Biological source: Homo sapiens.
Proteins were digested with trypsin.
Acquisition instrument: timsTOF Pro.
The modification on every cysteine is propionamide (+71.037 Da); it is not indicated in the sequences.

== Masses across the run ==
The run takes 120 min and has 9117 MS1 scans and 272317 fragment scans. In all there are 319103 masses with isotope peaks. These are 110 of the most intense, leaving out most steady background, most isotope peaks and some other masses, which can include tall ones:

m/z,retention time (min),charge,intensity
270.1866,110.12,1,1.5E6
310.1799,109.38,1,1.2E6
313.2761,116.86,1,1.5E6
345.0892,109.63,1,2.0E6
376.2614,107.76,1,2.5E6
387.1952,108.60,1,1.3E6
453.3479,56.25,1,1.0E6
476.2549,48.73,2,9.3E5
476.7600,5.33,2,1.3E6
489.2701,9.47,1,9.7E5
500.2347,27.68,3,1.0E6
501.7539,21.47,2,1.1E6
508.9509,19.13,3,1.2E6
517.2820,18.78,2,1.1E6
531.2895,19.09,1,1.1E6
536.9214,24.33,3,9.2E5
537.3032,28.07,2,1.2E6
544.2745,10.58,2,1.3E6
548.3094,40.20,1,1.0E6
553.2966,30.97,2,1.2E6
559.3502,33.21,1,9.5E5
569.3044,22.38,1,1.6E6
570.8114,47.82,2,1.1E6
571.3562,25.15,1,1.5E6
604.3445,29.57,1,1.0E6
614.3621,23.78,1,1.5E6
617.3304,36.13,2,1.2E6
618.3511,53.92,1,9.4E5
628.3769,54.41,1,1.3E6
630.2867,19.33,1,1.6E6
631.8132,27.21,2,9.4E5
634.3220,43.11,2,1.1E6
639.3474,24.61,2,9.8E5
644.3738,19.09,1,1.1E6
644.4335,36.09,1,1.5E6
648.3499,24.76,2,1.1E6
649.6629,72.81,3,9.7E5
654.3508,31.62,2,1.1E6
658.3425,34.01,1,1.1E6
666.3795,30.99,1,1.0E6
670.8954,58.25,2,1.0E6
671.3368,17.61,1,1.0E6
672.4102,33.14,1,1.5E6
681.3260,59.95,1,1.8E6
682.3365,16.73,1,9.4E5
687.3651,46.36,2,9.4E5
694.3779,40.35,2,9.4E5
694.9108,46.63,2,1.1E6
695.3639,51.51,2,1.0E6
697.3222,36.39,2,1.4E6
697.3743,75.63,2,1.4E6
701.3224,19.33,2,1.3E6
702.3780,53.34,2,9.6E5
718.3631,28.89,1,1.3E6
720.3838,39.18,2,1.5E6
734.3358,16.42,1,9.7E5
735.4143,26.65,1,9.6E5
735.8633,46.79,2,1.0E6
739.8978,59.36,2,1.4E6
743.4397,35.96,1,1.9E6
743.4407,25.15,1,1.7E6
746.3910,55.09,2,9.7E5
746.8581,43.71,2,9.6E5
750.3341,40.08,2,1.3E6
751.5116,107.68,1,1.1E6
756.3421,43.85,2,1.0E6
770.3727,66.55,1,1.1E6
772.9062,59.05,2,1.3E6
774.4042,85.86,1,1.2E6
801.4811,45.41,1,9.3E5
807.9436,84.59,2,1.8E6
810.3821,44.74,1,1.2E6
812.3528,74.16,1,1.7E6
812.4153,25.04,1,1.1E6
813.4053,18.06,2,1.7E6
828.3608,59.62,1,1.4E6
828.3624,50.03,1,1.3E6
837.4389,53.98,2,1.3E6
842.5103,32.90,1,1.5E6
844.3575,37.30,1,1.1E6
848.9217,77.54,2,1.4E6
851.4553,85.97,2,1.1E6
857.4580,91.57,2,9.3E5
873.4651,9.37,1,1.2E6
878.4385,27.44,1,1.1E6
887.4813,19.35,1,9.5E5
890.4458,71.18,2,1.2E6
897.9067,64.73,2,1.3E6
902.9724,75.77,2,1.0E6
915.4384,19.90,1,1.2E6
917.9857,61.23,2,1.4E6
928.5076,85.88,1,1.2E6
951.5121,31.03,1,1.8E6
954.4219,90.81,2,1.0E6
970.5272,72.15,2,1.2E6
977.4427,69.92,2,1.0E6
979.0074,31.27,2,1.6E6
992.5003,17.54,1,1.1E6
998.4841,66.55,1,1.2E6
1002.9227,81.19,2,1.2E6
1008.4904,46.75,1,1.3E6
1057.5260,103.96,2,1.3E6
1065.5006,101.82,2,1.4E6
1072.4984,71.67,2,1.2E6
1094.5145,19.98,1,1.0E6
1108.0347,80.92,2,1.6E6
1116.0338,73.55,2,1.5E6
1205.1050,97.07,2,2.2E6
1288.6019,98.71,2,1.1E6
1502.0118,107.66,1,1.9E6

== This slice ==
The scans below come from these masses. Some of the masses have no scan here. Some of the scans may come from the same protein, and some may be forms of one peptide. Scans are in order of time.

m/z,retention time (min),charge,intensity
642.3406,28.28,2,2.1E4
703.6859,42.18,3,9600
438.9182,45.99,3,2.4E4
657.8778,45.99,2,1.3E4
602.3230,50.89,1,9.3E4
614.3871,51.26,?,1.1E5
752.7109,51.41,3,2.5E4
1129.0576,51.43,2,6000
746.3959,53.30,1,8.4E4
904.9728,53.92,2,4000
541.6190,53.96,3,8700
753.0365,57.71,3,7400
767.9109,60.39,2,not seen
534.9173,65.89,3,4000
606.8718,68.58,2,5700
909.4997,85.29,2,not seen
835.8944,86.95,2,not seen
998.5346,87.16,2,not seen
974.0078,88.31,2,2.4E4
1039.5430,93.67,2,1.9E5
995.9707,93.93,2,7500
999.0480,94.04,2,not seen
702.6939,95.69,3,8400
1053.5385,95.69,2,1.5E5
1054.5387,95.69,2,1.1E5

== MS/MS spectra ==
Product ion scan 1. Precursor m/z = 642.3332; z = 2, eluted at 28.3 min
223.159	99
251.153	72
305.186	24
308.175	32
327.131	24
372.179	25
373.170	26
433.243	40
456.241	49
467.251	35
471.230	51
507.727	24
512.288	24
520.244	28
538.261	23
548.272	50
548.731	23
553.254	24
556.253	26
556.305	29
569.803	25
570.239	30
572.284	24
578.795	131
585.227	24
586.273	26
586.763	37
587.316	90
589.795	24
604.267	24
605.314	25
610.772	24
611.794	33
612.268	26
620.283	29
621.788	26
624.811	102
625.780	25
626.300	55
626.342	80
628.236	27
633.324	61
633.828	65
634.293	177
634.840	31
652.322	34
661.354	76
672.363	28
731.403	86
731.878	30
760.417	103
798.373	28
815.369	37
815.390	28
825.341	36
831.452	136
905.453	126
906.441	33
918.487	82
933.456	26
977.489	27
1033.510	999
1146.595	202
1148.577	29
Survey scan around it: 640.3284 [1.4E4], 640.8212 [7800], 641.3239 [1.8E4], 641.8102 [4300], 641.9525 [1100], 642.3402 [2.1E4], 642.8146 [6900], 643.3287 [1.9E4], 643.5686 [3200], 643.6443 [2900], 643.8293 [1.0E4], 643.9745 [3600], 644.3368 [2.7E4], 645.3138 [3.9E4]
Ranking:
1. HIGACVENTLR (confident, 99%)
Source protein: Phospholipid-transporting ATPase ABCA3 (ABCA3, Q99758)
Marked peaks: 223.159 [a2+], 251.153 [b2+], 308.175 [b3+], 553.254 [b5+], 633.324 [prec-H2O++], 633.828 [prec-H2O++ 13C], 652.322 [b6+], 731.403 [y6+], 905.453 [y7+], 1033.510 [y9+], 1146.595 [y10+]

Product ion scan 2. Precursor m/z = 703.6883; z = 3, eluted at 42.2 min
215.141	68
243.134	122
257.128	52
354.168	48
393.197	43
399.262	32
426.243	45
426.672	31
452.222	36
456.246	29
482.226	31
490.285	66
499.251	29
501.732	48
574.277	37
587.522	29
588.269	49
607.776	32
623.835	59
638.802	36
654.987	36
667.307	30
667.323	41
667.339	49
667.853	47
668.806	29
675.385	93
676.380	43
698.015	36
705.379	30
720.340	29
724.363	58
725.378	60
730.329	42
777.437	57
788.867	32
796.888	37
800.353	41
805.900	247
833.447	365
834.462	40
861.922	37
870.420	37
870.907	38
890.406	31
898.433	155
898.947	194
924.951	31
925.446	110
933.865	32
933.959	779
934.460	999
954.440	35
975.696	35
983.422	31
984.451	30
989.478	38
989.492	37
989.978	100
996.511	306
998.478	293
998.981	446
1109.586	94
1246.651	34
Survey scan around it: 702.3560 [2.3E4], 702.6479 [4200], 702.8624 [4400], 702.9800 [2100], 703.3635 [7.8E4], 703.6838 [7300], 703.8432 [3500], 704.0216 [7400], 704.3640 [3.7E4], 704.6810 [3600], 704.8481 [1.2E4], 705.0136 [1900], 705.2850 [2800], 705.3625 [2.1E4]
Ranking:
1. IEAGQYNSHLYGTSVQSVR (confident, 99%)
Source protein: Disks large homolog 4 (DLG4, P78352)
Marked peaks: 215.141 [a2+], 243.134 [b2+], 452.222 [int NSHL], 482.226 [b5-NH3+], 499.251 [b5+], 623.835 [y11++], 638.802 [b11++], 667.307 [b12++], 667.339 [y12++], 675.385 [y6+], 698.015 [prec-NH3+++], 724.363 [y13++], 796.888 [y14-H2O++], 805.900 [y14++], 833.447 [y8+], 898.433 [y16++], 924.951 [y17-H2O++], 925.446 [y17-NH3++], 933.959 [y17++], 934.460 [y17++ 13C], 983.422 [b9-NH3+], 989.478 [y18-H2O++], 996.511 [y9+], 998.478 [y18++], 998.981 [y18++ 13C], 1109.586 [y10+], 1246.651 [y11+]

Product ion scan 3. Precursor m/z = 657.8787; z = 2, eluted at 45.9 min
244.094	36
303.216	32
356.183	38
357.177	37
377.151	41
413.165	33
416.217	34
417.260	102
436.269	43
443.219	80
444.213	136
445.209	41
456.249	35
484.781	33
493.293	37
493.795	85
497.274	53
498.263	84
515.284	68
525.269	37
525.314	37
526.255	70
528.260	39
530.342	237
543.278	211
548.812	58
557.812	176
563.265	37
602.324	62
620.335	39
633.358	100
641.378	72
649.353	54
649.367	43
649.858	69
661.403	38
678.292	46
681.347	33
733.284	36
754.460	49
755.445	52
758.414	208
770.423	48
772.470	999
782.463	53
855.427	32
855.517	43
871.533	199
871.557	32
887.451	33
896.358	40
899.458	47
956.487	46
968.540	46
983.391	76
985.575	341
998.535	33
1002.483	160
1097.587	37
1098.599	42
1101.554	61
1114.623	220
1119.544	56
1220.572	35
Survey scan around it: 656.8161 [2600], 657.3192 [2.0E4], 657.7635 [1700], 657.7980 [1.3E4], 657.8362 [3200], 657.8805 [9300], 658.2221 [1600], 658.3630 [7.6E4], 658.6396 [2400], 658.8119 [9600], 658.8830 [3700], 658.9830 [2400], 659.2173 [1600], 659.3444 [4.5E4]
Ranking:
1. SLENVLEINKR (confident, 99%)
Source protein: Disks large homolog 4 (DLG4, P78352)
Marked peaks: 244.094 [int EN], 303.216 [y2+], 357.177 [int LEN], 416.217 [a4+], 417.260 [y3+], 436.269 [y7++], 444.213 [b4+], 456.249 [int LENV], 484.781 [y8-NH3++], 493.293 [y8++], 515.284 [a5+], 525.269 [b5-H2O+], 526.255 [b5-NH3+], 530.342 [y4+], 543.278 [b5+], 548.812 [y9-H2O++], 557.812 [y9++], 641.378 [y5-H2O+], 649.353 [prec-NH3++], 649.858 [prec-NH3++ 13C], 754.460 [y6-H2O+], 755.445 [y6-NH3+], 772.470 [y6+], 871.533 [y7+], 968.540 [y8-NH3+], 985.575 [y8+], 1097.587 [y9-NH3+], 1098.599 [y9-NH3+ 13C], 1114.623 [y9+]
Probably co-isolated: FALSAM[Oxidation]DMEQR, 2+, precursor 657.80. Ions: 563.265 [y4+], 678.292 [y5+], 896.358 [y7+], 983.391 [y8+]

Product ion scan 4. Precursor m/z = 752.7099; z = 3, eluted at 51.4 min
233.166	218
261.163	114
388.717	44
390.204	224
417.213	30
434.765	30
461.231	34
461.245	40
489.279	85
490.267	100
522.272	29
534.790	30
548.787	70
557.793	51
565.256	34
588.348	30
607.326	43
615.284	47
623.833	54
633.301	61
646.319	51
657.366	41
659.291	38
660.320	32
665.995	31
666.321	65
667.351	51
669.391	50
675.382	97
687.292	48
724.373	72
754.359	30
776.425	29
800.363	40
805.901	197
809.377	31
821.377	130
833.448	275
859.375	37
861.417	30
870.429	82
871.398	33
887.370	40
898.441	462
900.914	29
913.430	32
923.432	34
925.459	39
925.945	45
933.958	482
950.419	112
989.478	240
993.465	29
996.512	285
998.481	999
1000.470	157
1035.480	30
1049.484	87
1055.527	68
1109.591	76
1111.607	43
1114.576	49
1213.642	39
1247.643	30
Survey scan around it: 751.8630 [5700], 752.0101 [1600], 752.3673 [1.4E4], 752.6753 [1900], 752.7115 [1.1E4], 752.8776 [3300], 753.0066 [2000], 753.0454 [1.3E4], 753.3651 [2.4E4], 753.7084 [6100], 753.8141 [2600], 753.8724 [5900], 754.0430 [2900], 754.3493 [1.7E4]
Against scan 2, the neutral mass is about 147.06 Da heavier. Recurring here: scan 2's y10+, y11++, y12++, y13++, y14++, y16++, y17++ and y18++. Moved by the same mass: scan 2's b2+ to 390.204 (b3+ here), b5+ to 646.319 (b6+ here).
Ranking:
1. FIEAGQYNSHLYGTSVQSVR (confident, 99%)
Source protein: Disks large homolog 4 (DLG4, P78352)
Marked peaks: 233.166 [a2+], 261.163 [b2+], 388.717 [y7++], 390.204 [b3+], 461.245 [b4+], 489.279 [y4+], 565.256 [b10-H2O++], 588.348 [y5+], 623.833 [y11++], 646.319 [b6+], 657.366 [y6-H2O+], 665.995 [y18+++], 667.351 [y12++], 675.382 [y6+], 724.373 [y13++], 776.425 [y7+], 805.901 [y14++], 809.377 [b7+], 833.448 [y8+], 861.417 [y15-NH3++], 898.441 [y16++], 923.432 [b8+], 925.459 [y17-NH3++], 933.958 [y17++], 989.478 [y18-H2O++], 996.512 [y9+], 998.481 [y18++], 1109.591 [y10+]

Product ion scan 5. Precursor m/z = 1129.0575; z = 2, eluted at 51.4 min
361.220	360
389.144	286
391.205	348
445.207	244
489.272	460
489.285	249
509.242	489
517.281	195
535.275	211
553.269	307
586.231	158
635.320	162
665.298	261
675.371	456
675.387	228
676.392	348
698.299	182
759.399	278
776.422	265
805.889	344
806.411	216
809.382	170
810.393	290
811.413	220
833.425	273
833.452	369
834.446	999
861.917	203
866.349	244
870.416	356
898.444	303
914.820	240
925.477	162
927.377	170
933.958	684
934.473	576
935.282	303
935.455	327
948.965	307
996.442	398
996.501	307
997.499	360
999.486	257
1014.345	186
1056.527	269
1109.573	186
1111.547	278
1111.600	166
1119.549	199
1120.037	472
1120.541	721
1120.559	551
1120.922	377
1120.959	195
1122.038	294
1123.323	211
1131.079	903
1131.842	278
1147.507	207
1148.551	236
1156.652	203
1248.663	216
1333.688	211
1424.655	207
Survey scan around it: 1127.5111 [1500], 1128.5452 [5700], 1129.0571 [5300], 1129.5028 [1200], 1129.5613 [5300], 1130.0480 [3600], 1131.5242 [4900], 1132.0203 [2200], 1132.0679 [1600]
Ranking:
1. FIEAGQYNSHLYGTSVQSVR at M+1 (likely, 80%)
2. something unlisted (unlikely, 20%)
Source protein: Disks large homolog 4 (DLG4, P78352), if the peptide is right
Marked peaks: 361.220 [y3+], 489.272 [y4+], 675.371 [y6+], 759.399 [y7-NH3+], 776.422 [y7+], 805.889 [y14++], 809.382 [b7+], 833.452 [y8+], 898.444 [y16++], 933.958 [y17++], 996.501 [y9+], 997.499 [y9+ 13C], 1119.549 [prec-H2O++], 1120.037 [prec-NH3++], 1120.541 [prec-NH3++ 13C], 1147.507 [b10+], 1333.688 [y12+]

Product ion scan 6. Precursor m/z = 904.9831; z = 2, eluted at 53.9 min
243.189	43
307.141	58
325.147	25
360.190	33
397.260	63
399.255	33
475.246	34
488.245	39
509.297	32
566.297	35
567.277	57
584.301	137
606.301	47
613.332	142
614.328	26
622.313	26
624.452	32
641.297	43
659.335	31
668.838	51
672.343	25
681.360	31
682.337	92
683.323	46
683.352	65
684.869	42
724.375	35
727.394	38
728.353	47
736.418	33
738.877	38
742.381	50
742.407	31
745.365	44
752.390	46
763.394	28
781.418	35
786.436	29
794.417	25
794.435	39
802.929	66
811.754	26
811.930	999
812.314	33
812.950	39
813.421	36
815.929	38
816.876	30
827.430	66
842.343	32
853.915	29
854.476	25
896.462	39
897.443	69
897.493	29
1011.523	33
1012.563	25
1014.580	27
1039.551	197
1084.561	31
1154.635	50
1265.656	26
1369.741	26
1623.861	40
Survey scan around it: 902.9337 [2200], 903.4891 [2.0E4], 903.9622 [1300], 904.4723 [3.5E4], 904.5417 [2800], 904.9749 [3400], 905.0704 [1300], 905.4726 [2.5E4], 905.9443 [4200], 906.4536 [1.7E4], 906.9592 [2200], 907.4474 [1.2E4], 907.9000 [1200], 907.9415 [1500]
Ranking:
1. SVPGTSQLGQQLSEHLK (likely, 80%)
2. something unlisted (unlikely, 20%)
Source protein: Phospholipid-transporting ATPase ABCA3 (ABCA3, Q99758), if the peptide is right
Marked peaks: 397.260 [y3+], 613.332 [y5+], 752.390 [b8-H2O+], 763.394 [y14++], 802.929 [y15-H2O++], 811.930 [y15++], 827.430 [b9+], 854.476 [y7+], 896.462 [prec-NH3++], 1039.551 [y9+], 1265.656 [b13-H2O+]

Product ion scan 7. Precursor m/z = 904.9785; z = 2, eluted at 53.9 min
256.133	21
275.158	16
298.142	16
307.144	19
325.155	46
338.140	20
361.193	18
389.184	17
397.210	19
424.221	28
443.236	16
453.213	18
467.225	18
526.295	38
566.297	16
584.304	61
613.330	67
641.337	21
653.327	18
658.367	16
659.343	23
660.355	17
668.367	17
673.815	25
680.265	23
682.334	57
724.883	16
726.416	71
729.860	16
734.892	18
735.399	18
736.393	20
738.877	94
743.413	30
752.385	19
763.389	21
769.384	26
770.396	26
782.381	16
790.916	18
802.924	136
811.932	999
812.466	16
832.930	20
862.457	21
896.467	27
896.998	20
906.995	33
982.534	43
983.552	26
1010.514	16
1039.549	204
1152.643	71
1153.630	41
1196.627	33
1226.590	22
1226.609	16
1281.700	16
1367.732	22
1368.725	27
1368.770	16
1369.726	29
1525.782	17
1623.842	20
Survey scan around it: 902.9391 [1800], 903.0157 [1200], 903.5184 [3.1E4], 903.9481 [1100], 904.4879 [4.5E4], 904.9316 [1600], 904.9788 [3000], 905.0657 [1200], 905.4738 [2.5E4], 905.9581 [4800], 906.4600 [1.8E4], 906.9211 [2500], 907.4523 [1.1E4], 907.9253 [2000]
Ranking:
1. SVPGTSQLGQQLSEHLK (confident, 99%)
Source protein: Phospholipid-transporting ATPase ABCA3 (ABCA3, Q99758)
Marked peaks: 424.221 [b5-H2O+], 467.225 [int LSEH], 526.295 [y4+], 584.304 [int PGTSQL], 613.330 [y5+], 726.416 [y6+], 734.892 [y13++], 735.399 [y13++ 13C], 752.385 [b8-H2O+], 763.389 [y14++], 770.396 [b8+], 802.924 [y15-H2O++], 811.932 [y15++], 896.467 [prec-NH3++], 982.534 [y8+], 1039.549 [y9+], 1152.643 [y10+], 1196.627 [b12+], 1367.732 [y12+], 1368.725 [y12+ 13C], 1369.726 [y12+ 13C2], 1525.782 [y14+]

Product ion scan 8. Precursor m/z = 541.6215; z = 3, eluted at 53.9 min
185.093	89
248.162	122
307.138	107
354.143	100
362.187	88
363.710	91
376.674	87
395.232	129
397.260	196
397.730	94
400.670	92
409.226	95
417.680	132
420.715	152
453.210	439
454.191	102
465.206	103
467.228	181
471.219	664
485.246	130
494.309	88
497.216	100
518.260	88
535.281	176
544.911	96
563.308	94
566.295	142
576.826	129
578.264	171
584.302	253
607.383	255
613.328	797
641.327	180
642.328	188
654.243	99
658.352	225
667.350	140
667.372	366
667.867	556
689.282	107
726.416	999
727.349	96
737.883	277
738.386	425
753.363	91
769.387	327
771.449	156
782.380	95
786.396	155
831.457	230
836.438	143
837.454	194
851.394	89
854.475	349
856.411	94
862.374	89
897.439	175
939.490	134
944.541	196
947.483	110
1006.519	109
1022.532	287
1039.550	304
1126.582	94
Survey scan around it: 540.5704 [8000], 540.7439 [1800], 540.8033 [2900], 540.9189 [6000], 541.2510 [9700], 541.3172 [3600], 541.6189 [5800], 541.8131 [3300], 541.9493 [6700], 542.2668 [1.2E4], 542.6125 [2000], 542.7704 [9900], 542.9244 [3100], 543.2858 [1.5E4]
Relative to scan 7, this peptide measures about 186.10 Da lighter. Shared peaks include scan 7's y5+, y6+ and y9+. Shifted by that mass: scan 7's b8+ to 584.302 (b6+ here).
Ranking:
1. PGTSQLGQQLSEHLK (confident, 99%)
Source protein: Phospholipid-transporting ATPase ABCA3 (ABCA3, Q99758)
Marked peaks: 354.143 [int SEH], 363.710 [y6++], 397.260 [y3+], 453.210 [b5-H2O+], 454.191 [b5-NH3+], 467.228 [int LSEH], 471.219 [b5+], 566.295 [b6-H2O+], 576.826 [y10++], 584.302 [b6+], 613.328 [y5+], 641.327 [b7+], 726.416 [y6+], 769.387 [b8+], 837.454 [y7-NH3+], 854.475 [y7+], 897.439 [b9+], 1022.532 [y9-NH3+], 1039.550 [y9+]

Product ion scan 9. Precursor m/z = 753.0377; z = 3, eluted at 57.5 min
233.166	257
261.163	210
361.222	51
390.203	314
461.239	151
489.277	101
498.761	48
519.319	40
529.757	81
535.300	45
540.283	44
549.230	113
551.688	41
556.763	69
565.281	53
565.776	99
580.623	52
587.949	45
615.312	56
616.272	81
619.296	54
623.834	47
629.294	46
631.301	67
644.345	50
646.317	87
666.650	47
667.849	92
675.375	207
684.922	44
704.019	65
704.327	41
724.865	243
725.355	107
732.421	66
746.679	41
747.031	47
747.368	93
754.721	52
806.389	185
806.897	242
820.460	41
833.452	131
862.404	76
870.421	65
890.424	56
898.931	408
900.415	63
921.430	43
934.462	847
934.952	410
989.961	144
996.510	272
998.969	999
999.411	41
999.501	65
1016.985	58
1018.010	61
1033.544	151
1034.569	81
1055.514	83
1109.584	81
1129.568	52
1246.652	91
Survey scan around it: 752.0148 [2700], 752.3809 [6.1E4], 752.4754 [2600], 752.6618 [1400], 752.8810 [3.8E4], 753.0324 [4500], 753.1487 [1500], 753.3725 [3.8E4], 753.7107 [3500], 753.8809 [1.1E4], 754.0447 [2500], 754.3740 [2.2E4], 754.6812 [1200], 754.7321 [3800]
Compared with scan 4, the neutral mass is about 0.98 Da heavier. Shared peaks include that scan's b4+, b6+, y4+, y6+, y8+, y9+, y10+ and y11++. Moved by the same mass, divided by the ion's charge: that scan's y13++ to 724.865, y14++ to 806.389, y16++ to 898.931, y17++ to 934.462, y18++ to 998.969.
Ranking:
1. FIEAGQYN[Deamidated]SHLYGTSVQSVR (probable, 95%)
Source protein: Disks large homolog 4 (DLG4, P78352)
Marked peaks: 233.166 [a2+], 261.163 [b2+], 361.222 [y3+], 390.203 [b3+], 461.239 [b4+], 489.277 [y4+], 498.761 [y9++], 615.312 [y11-NH3++], 623.834 [y11++], 629.294 [b6-NH3+], 631.301 [b11++], 646.317 [b6+], 675.375 [y6+], 704.327 [b12-NH3++], 724.865 [y13++], 747.031 [prec-H2O+++], 747.368 [prec-NH3+++], 806.389 [y14++], 806.897 [y14++ 13C], 833.452 [y8+], 870.421 [y15++], 890.424 [y16-NH3++], 898.931 [y16++], 934.462 [y17++], 989.961 [y18-H2O++], 996.510 [y9+], 998.969 [y18++], 1055.514 [y19++], 1109.584 [y10+], 1246.652 [y11+]

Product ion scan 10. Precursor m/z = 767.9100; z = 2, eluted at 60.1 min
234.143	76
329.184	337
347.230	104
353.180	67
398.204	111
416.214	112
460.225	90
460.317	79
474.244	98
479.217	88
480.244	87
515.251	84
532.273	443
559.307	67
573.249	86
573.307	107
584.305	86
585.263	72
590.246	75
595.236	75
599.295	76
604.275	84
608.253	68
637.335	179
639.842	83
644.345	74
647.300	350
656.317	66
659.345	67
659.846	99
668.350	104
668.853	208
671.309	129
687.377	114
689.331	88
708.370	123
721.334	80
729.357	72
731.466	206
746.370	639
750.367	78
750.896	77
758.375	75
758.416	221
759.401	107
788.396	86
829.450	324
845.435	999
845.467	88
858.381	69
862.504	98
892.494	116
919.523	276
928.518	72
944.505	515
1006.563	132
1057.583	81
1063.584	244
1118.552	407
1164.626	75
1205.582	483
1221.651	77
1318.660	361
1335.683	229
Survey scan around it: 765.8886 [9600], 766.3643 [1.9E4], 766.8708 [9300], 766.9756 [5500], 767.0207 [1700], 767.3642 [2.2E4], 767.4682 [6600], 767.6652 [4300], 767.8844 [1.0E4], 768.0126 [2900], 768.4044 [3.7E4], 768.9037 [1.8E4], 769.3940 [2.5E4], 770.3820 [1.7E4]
Ranking:
1. ISAGADQALATLTM[Oxidation]R (probable, 90%)
Source protein: Tensin-2 (TNS2, Q63HR2)
Marked peaks: 329.184 [b4+], 515.251 [b6+], 637.335 [y5+], 708.370 [y6+], 892.494 [y8+], 1118.552 [y10-NH3+]
Probably co-isolated: SQLSCVVVDDIER, 2+, precursor 767.39. Ions: 416.214 [b4+], 532.273 [y4+], 647.300 [y5+], 689.331 [b6+], 746.370 [y6+], 788.396 [b7+], 845.435 [y7+], 944.505 [y8+], 1205.582 [y10+]

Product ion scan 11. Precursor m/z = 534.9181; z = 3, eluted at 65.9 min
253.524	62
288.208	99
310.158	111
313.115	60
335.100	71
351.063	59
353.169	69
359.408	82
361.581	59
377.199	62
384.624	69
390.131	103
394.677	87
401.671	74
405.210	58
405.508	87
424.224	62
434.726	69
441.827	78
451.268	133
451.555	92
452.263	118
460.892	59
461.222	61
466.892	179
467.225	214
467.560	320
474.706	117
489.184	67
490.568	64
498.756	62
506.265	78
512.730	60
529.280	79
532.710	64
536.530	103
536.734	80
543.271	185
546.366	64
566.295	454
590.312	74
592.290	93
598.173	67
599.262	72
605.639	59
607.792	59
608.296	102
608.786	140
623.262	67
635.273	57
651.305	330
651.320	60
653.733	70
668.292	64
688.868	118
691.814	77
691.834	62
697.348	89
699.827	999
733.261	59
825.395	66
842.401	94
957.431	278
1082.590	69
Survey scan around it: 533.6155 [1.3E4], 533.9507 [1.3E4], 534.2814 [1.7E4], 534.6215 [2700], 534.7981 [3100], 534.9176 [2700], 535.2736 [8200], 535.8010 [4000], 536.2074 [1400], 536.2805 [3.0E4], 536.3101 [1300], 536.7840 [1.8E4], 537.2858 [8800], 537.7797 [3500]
Ranking:
1. GFPSEKDFEDYIR (confident, 99%)
Source protein: Phospholipid-transporting ATPase ABCA3 (ABCA3, Q99758)
Marked peaks: 288.208 [y2+], 451.268 [y3+], 466.892 [y11+++], 467.225 [y11+++ 13C], 467.560 [y11+++ 13C2], 543.271 [y8++], 566.295 [y4+], 607.792 [y9++], 651.305 [y10++], 699.827 [y11++], 842.401 [y6+], 957.431 [y7+]

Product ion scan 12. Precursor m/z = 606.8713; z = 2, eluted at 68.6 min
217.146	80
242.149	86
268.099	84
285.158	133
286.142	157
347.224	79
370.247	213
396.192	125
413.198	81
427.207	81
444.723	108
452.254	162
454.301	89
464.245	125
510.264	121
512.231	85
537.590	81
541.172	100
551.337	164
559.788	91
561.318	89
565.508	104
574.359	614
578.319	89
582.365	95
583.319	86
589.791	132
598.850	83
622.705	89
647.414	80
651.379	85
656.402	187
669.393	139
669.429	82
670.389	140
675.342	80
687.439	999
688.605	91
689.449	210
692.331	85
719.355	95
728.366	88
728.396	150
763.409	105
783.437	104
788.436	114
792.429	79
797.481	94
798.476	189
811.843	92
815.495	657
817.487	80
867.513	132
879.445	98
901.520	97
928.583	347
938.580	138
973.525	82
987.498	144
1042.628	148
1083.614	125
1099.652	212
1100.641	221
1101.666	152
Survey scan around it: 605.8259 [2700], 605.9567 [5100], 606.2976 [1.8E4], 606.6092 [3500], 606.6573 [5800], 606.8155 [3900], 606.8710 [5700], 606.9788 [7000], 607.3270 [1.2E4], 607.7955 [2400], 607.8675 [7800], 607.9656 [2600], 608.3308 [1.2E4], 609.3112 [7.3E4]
Ranking:
1. LGNLQLNLLSK (confident, 99%)
Source protein: Exocyst complex component 7 (EXOC7, Q9UPT5)
Marked peaks: 285.158 [b3+], 347.224 [y3+], 454.301 [int LNLL], 574.359 [y5+], 669.429 [y6-H2O+], 687.439 [y6+], 797.481 [y7-H2O+], 798.476 [y7-NH3+], 815.495 [y7+], 928.583 [y8+], 1042.628 [y9+], 1099.652 [y10+]

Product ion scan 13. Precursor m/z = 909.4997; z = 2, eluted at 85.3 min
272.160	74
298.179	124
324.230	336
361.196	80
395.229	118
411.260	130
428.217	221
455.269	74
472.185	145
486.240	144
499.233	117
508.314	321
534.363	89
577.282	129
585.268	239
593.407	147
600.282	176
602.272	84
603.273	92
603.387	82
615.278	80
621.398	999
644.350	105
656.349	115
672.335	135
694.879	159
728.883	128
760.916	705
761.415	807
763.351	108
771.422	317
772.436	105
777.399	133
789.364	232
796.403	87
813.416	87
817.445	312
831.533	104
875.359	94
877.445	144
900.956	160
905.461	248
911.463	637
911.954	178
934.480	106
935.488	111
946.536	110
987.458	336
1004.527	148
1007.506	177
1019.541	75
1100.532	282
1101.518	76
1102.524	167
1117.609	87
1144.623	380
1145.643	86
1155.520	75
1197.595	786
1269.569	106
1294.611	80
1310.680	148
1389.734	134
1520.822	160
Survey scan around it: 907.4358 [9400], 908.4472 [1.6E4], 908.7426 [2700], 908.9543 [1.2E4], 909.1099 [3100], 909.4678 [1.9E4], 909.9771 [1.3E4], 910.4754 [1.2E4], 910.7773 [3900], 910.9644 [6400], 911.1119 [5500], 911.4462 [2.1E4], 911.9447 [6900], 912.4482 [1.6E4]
Ranking:
1. SPIPILPLPTPDAETEK (confident, 99%)
Source protein: Septin-5 (SEPTIN5, Q99719)
Marked peaks: 298.179 [b3+], 324.230 [int IPI], 395.229 [b4+], 508.314 [b5+], 534.363 [int PIPIL], 577.282 [y5+], 603.387 [b6-H2O+], 621.398 [b6+], 760.916 [y14++], 761.415 [y14++ 13C], 789.364 [y7+], 817.445 [y15++], 831.533 [b8+], 987.458 [y9+], 1100.532 [y10+], 1197.595 [y11+], 1310.680 [y12+], 1520.822 [y14+]

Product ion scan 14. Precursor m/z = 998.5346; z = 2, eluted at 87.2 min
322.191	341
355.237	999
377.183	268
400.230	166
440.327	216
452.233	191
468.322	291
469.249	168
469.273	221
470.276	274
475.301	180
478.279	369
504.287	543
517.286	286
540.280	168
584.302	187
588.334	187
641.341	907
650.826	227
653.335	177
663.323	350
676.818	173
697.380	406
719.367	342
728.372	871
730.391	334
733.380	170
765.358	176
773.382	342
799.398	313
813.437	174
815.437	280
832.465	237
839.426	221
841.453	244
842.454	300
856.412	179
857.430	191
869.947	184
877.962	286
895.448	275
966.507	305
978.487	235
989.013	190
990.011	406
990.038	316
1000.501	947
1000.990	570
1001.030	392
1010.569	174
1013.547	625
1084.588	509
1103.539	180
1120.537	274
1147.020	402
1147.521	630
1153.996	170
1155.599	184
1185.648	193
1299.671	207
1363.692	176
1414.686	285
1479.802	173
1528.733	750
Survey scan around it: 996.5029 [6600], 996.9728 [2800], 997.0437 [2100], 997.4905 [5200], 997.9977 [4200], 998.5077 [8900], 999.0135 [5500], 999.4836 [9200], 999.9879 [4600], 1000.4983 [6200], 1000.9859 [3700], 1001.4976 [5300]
Ranking:
1. LQLINDNTATALSYGVFR (confident, 99%)
Source protein: Hypoxia up-regulated protein 1 (HYOU1, Q9Y4L1)
Marked peaks: 322.191 [y2+], 355.237 [b3+], 440.327 [a4+], 468.322 [b4+], 478.279 [y4+], 584.302 [y11-H2O++], 641.341 [y5+], 697.380 [b6+], 728.372 [y6+], 841.453 [y7+], 877.962 [y16++], 895.448 [b8-NH3+], 966.507 [b9-NH3+], 990.011 [prec-NH3++], 1013.547 [y9+], 1084.588 [y10+], 1155.599 [b11+], 1185.648 [y11+], 1299.671 [y12+], 1414.686 [y13+], 1528.733 [y14+]

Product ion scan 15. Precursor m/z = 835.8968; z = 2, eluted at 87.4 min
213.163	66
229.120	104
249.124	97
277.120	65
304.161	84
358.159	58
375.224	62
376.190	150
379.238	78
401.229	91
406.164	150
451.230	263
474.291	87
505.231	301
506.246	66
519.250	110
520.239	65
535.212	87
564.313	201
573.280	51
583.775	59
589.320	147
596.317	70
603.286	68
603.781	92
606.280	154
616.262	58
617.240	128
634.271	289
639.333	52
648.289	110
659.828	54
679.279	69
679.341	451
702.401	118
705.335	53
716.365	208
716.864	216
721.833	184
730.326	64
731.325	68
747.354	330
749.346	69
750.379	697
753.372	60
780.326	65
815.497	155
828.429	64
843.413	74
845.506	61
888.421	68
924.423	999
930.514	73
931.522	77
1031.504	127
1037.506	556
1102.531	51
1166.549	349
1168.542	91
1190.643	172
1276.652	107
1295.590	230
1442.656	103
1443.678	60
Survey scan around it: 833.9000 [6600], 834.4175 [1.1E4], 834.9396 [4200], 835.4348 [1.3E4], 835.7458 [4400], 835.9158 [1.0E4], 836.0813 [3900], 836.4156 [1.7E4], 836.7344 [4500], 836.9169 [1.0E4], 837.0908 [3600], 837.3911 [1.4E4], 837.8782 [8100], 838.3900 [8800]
Ranking:
1. VEFEELCADLFER (confident, 99%)
Source protein: Hypoxia up-regulated protein 1 (HYOU1, Q9Y4L1)
Marked peaks: 229.120 [b2+], 249.124 [int EF-CO], 277.120 [int EF], 304.161 [y2+], 376.190 [b3+], 451.230 [y3+], 505.231 [b4+], 564.313 [y4+], 583.775 [y9++], 606.280 [a5+], 616.262 [b5-H2O+], 634.271 [b5+], 679.341 [y5+], 721.833 [y11++], 747.354 [b6+], 750.379 [y6+], 924.423 [y7+], 1037.506 [y8+], 1166.549 [y9+], 1295.590 [y10+], 1442.656 [y11+]

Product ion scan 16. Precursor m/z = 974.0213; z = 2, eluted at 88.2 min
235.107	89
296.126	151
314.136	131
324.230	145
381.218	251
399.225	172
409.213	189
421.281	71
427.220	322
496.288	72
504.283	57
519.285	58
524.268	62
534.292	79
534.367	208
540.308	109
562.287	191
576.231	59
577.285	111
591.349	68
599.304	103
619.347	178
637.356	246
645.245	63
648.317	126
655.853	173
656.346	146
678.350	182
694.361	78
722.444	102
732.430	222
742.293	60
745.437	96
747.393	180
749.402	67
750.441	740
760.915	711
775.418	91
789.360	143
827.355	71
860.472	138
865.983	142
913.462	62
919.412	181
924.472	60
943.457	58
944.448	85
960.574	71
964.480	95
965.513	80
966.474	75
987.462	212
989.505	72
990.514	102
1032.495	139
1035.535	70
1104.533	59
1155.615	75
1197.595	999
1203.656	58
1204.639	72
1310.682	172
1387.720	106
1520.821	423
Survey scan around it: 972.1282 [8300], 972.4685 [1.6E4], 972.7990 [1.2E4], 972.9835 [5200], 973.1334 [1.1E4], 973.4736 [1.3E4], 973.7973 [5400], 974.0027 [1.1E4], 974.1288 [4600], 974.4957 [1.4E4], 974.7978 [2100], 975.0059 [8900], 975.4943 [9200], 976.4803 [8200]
Relative to scan 13, the neutral mass is about 129.04 Da heavier. The peaks in common include scan 13's y5+, y7+, y9+, y11+, y12+, y14+ and y14++. Shifted by that mass: scan 13's b3+ to 427.220 (b4+ here), b4+ to 524.268 (b5+ here), b5+ to 637.356 (b6+ here), b6+ to 750.441 (b7+ here), b8+ to 960.574 (b9+ here).
Ranking:
1. ESPIPILPLPTPDAETEK (confident, 99%)
Source protein: Septin-5 (SEPTIN5, Q99719)
Marked peaks: 296.126 [b3-H2O+], 314.136 [b3+], 324.230 [int IPI], 399.225 [a4+], 409.213 [b4-H2O+], 421.281 [int PIPI], 427.220 [b4+], 524.268 [b5+], 534.367 [int PIPIL], 577.285 [y5+], 599.304 [y11++], 619.347 [b6-H2O+], 637.356 [b6+], 655.853 [y12++], 722.444 [a7+], 732.430 [b7-H2O+], 750.441 [b7+], 760.915 [y14++], 789.360 [y7+], 865.983 [y16++], 960.574 [b9+], 965.513 [prec-NH3++], 987.462 [y9+], 1197.595 [y11+], 1310.682 [y12+], 1520.821 [y14+]

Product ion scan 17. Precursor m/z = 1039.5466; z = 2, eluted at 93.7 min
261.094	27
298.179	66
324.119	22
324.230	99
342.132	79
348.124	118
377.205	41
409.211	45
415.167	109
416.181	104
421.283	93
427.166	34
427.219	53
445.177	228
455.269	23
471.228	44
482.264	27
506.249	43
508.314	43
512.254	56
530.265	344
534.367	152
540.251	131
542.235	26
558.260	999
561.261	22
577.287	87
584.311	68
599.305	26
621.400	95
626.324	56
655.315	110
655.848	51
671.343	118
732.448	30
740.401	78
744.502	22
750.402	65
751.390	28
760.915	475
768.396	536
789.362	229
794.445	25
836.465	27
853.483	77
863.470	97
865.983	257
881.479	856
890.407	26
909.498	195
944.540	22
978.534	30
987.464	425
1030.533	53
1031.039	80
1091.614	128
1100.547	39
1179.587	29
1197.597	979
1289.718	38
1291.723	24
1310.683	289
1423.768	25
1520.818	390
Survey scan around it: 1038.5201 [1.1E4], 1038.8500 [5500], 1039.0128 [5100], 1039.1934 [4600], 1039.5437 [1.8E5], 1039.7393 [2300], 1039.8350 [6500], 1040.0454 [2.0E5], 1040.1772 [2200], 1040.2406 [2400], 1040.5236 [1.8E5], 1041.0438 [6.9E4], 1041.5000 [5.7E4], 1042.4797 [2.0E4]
Compared with scan 16, the neutral mass is about 131.05 Da heavier. Shared peaks include scan 16's y9+, y11+, y11++, y12+, y12++, y14+, y14++ and y16++. Moved by the same mass: scan 16's b3+ to 445.177 (b4+ here), b4+ to 558.260 (b5+ here), b5+ to 655.315 (b6+ here), b6+ to 768.396 (b7+ here), b7+ to 881.479 (b8+ here).
Ranking:
1. MESPIPILPLPTPDAETEK (confident, 99%)
Source protein: Septin-5 (SEPTIN5, Q99719)
Marked peaks: 261.094 [b2+], 298.179 [int SPI], 324.230 [int IPI], 348.124 [b3+], 377.205 [y3+], 421.283 [int PIPI], 427.166 [b4-H2O+], 427.219 [int ESPI], 445.177 [b4+], 506.249 [y4+], 530.265 [a5+], 534.367 [int PIPIL], 540.251 [b5-H2O+], 558.260 [b5+], 577.287 [y5+], 599.305 [y11++], 655.315 [b6+], 655.848 [y12++], 740.401 [a7+], 760.915 [y14++], 768.396 [b7+], 789.362 [y7+], 853.483 [a8+], 863.470 [b8-H2O+], 865.983 [y16++], 881.479 [b8+], 890.407 [y8+], 909.498 [y17++], 978.534 [b9+], 987.464 [y9+], 1030.533 [prec-H2O++], 1031.039 [prec-NH3++], 1091.614 [b10+], 1100.547 [y10+], 1179.587 [y11-H2O+], 1197.597 [y11+], 1289.718 [b12+], 1310.683 [y12+], 1423.768 [y13+], 1520.818 [y14+]

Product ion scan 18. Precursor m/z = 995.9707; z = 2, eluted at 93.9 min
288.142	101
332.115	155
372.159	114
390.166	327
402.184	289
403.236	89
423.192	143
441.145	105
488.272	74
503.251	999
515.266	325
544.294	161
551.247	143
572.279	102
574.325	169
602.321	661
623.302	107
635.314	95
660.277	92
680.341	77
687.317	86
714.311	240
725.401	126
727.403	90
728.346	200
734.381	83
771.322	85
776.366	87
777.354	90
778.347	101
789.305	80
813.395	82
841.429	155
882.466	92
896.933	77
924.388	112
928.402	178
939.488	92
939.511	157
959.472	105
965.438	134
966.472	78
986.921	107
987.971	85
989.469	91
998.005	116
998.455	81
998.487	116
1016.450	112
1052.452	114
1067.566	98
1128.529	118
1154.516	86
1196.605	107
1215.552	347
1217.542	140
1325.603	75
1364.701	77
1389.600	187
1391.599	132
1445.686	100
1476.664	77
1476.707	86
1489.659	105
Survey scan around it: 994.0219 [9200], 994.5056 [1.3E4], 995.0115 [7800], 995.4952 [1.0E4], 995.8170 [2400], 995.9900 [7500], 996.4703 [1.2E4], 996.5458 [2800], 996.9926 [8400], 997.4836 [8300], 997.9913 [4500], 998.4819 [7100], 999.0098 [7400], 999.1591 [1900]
Ranking:
1. CLNLPLDVQEGDFQTEV (confident, 99%)
Source protein: Adhesion G protein-coupled receptor B3 (ADGRB3, O60242)
Marked peaks: 288.142 [b2+], 402.184 [b3+], 515.266 [b4+], 623.302 [y5+], 725.401 [b6+], 777.354 [y7-H2O+], 924.388 [y8+], 939.488 [b8+], 1052.452 [y9+], 1067.566 [b9+], 1196.605 [b10+], 1476.664 [y13+]

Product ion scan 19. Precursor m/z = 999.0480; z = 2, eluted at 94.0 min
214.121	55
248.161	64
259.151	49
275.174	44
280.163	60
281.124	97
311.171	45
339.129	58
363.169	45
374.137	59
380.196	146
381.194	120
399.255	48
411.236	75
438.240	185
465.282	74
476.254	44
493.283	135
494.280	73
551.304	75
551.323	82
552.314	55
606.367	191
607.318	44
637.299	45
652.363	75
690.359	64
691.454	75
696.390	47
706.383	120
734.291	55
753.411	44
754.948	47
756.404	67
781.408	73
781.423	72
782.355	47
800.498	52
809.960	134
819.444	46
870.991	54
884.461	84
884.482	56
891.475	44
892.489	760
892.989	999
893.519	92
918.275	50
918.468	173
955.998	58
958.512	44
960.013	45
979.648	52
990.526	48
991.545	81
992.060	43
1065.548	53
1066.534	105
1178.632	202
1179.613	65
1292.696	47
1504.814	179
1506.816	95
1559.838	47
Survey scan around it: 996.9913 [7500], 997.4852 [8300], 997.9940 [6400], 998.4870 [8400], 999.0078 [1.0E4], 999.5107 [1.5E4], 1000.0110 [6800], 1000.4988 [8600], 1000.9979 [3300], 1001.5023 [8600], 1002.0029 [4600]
Ranking:
1. FLDLWN[Deamidated]KFLLEHHKR (unlikely, 20%)
2. IIHCDLKPENIVLYQK (unlikely, 5%)
3. something unlisted (likely, 75%)
Source protein: DCN1-like protein 1 (DCUN1D1, Q96GG9), if the peptide is right
Marked peaks (first sequence): 706.383 [y5+], 819.444 [y6+], 918.468 [b7+], 990.526 [prec-NH3++], 1065.548 [b8+], 1178.632 [b9+]

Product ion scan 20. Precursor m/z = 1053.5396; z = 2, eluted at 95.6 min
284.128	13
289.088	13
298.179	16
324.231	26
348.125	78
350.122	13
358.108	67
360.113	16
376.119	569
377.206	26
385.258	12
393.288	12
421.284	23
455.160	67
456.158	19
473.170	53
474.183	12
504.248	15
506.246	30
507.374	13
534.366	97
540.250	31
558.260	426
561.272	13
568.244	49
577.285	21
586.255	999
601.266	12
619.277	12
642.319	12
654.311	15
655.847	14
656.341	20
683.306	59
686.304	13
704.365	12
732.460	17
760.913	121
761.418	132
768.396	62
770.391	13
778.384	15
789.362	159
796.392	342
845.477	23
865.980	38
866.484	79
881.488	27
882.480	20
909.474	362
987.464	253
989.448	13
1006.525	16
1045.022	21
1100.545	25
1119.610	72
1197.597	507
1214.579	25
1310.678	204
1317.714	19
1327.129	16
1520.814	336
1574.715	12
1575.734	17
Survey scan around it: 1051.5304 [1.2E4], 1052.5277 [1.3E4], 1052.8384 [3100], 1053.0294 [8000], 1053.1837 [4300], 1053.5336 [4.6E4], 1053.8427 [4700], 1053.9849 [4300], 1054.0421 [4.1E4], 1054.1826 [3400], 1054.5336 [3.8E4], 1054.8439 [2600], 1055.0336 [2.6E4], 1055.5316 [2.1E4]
Relative to scan 17, this peptide measures about 27.99 Da heavier. The peaks in common include that scan's y9+, y10+, y11+, y12+, y12++, y14+, y14++ and y16++. Shifted by that mass: that scan's b2+ to 289.088, b3+ to 376.119, b4+ to 473.170, b5+ to 586.255, b6+ to 683.306.
Ranking:
1. [Formyl]-MESPIPILPLPTPDAETEK (probable, 90%)
Source protein: Septin-5 (SEPTIN5, Q99719)
Marked peaks: 289.088 [b2+], 324.231 [int IPI], 348.125 [a3+], 358.108 [b3-H2O+], 376.119 [b3+], 377.206 [y3+], 421.284 [int PIPI], 455.160 [b4-H2O+], 473.170 [b4+], 506.246 [y4+], 534.366 [int PIPIL], 558.260 [a5+], 568.244 [b5-H2O+], 577.285 [y5+], 586.255 [b5+], 655.847 [y12++], 683.306 [b6+], 760.913 [y14++], 761.418 [y14++ 13C], 768.396 [a7+], 778.384 [b7-H2O+], 789.362 [y7+], 796.392 [b7+], 865.980 [y16++], 909.474 [b8+], 987.464 [y9+], 1006.525 [b9+], 1045.022 [prec-NH3++], 1100.545 [y10+], 1119.610 [b10+], 1197.597 [y11+], 1310.678 [y12+], 1317.714 [b12+], 1520.814 [y14+]

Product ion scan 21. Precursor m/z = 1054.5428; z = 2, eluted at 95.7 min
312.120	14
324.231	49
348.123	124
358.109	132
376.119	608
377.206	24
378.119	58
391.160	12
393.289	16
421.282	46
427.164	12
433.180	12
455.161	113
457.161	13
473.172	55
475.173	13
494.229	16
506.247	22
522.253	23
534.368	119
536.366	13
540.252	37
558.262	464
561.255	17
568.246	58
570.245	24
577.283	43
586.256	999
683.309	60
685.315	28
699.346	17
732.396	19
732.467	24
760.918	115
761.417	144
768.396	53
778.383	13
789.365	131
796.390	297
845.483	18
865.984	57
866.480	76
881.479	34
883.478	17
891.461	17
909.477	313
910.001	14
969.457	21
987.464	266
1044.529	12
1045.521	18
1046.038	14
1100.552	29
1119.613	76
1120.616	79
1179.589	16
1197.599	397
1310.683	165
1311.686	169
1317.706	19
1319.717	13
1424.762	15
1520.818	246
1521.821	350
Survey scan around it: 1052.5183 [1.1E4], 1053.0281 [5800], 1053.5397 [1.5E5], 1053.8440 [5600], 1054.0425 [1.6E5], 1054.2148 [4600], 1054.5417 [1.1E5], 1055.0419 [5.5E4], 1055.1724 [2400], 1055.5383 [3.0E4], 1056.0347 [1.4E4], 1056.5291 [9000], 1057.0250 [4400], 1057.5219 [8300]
Against scan 17, the neutral mass is about 29.99 Da heavier. Recurring here: scan 17's y7+, y9+, y10+, y11+, y12+, y14+, y14++ and y16++. Shifted by that mass: scan 17's b6+ to 685.315, b12+ to 1319.717.
Ranking:
1. M[Oxidation]E[Methyl]SPIPILPLPTPDAETEK (probable, 85%)
2. something unlisted (unlikely, 15%)
Source protein: Septin-5 (SEPTIN5, Q99719)
Marked peaks: 377.206 [y3+], 421.282 [int PIPI], 494.229 [y9++], 506.247 [y4+], 534.368 [int PIPIL], 577.283 [y5+], 685.315 [b6+], 760.918 [y14++], 761.417 [y14++ 13C], 789.365 [y7+], 865.984 [y16++], 866.480 [y16++ 13C], 969.457 [y9-H2O+], 987.464 [y9+], 1046.038 [prec-NH3++], 1100.552 [y10+], 1179.589 [y11-H2O+], 1197.599 [y11+], 1310.683 [y12+], 1311.686 [y12+ 13C], 1319.717 [b12+], 1520.818 [y14+], 1521.821 [y14+ 13C]

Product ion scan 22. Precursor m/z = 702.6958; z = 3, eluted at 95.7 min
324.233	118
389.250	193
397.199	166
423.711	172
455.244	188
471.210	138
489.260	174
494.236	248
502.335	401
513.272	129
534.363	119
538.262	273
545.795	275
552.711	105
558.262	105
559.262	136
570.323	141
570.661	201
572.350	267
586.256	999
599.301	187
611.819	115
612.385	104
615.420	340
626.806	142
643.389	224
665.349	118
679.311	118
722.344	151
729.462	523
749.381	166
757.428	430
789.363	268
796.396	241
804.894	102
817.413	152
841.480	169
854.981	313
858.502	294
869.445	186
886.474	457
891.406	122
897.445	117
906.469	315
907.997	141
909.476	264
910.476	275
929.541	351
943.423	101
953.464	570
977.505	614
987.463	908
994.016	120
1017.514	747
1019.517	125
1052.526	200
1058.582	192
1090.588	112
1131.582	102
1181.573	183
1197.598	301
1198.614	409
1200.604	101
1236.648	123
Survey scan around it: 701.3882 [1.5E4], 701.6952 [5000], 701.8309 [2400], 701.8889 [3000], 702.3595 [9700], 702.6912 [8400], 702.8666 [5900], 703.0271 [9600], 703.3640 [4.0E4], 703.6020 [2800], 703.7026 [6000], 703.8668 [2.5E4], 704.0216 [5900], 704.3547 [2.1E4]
Ranking:
1. [Formyl]-MESPIPILPLPTPDAETEK (unlikely, 20%)
2. MES[Formyl]PIPILPLPTPDAETEK (unlikely, 10%)
3. something unlisted (likely, 70%)
Source protein: Septin-5 (SEPTIN5, Q99719), if the peptide is right
Marked peaks (first sequence): 494.236 [y9++], 534.363 [int PIPIL], 558.262 [a5+], 586.256 [b5+], 599.301 [y11++], 789.363 [y7+], 796.396 [b7+], 909.476 [b8+], 910.476 [b8+ 13C], 987.463 [y9+], 1197.598 [y11+]

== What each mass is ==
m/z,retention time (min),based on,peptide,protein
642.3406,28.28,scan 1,HIGACVENTLR,ABCA3
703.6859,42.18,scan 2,IEAGQYNSHLYGTSVQSVR,DLG4
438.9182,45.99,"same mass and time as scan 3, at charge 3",SLENVLEINKR,DLG4
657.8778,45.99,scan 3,SLENVLEINKR,DLG4
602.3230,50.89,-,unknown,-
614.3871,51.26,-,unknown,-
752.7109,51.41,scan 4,FIEAGQYNSHLYGTSVQSVR,DLG4
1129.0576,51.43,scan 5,FIEAGQYNSHLYGTSVQSVR at M+1 (uncertain),"DLG4, if the peptide is right"
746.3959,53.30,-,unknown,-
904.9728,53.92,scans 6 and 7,SVPGTSQLGQQLSEHLK,ABCA3
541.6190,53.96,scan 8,PGTSQLGQQLSEHLK,ABCA3
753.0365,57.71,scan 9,FIEAGQYN[Deamidated]SHLYGTSVQSVR,DLG4
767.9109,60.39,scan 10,ISAGADQALATLTM[Oxidation]R,TNS2
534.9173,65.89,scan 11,GFPSEKDFEDYIR,ABCA3
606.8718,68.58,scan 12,LGNLQLNLLSK,EXOC7
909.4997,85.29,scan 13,SPIPILPLPTPDAETEK,SEPTIN5
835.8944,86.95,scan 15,VEFEELCADLFER,HYOU1
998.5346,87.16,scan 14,LQLINDNTATALSYGVFR,HYOU1
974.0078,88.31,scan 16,ESPIPILPLPTPDAETEK,SEPTIN5
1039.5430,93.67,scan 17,MESPIPILPLPTPDAETEK,SEPTIN5
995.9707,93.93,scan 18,CLNLPLDVQEGDFQTEV,ADGRB3
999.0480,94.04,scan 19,FLDLWN[Deamidated]KFLLEHHKR (only a guess),"DCUN1D1, if the peptide is right"
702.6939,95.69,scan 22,[Formyl]-MESPIPILPLPTPDAETEK (only a guess),"SEPTIN5, if the peptide is right"
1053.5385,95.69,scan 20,[Formyl]-MESPIPILPLPTPDAETEK,SEPTIN5
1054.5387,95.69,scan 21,M[Oxidation]E[Methyl]SPIPILPLPTPDAETEK,SEPTIN5

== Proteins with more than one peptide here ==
- Scans 1, 7, 8 and 11: 4 peptides of Phospholipid-transporting ATPase ABCA3 (ABCA3, Q99758). These scans cover residues 109-121, 971-987 and 1490-1500 of its 1704 residues. Scan 6 may belong here too.
- Scans 2, 3, 4 and 9: 3 peptides of Disks large homolog 4 (DLG4, P78352). These scans cover residues 598-617 and 654-664 of its 724 residues. Scan 5 may belong here too.
- Scans 13, 16, 17, 20 and 21: 3 peptides of Septin-5 (SEPTIN5, Q99719). These scans cover residues 325-343 of its 369 residues. Scan 22 may belong here too.
- Scans 14 and 15: 2 peptides of Hypoxia up-regulated protein 1 (HYOU1, Q9Y4L1). These scans cover residues 200-217 and 346-358 of its 999 residues.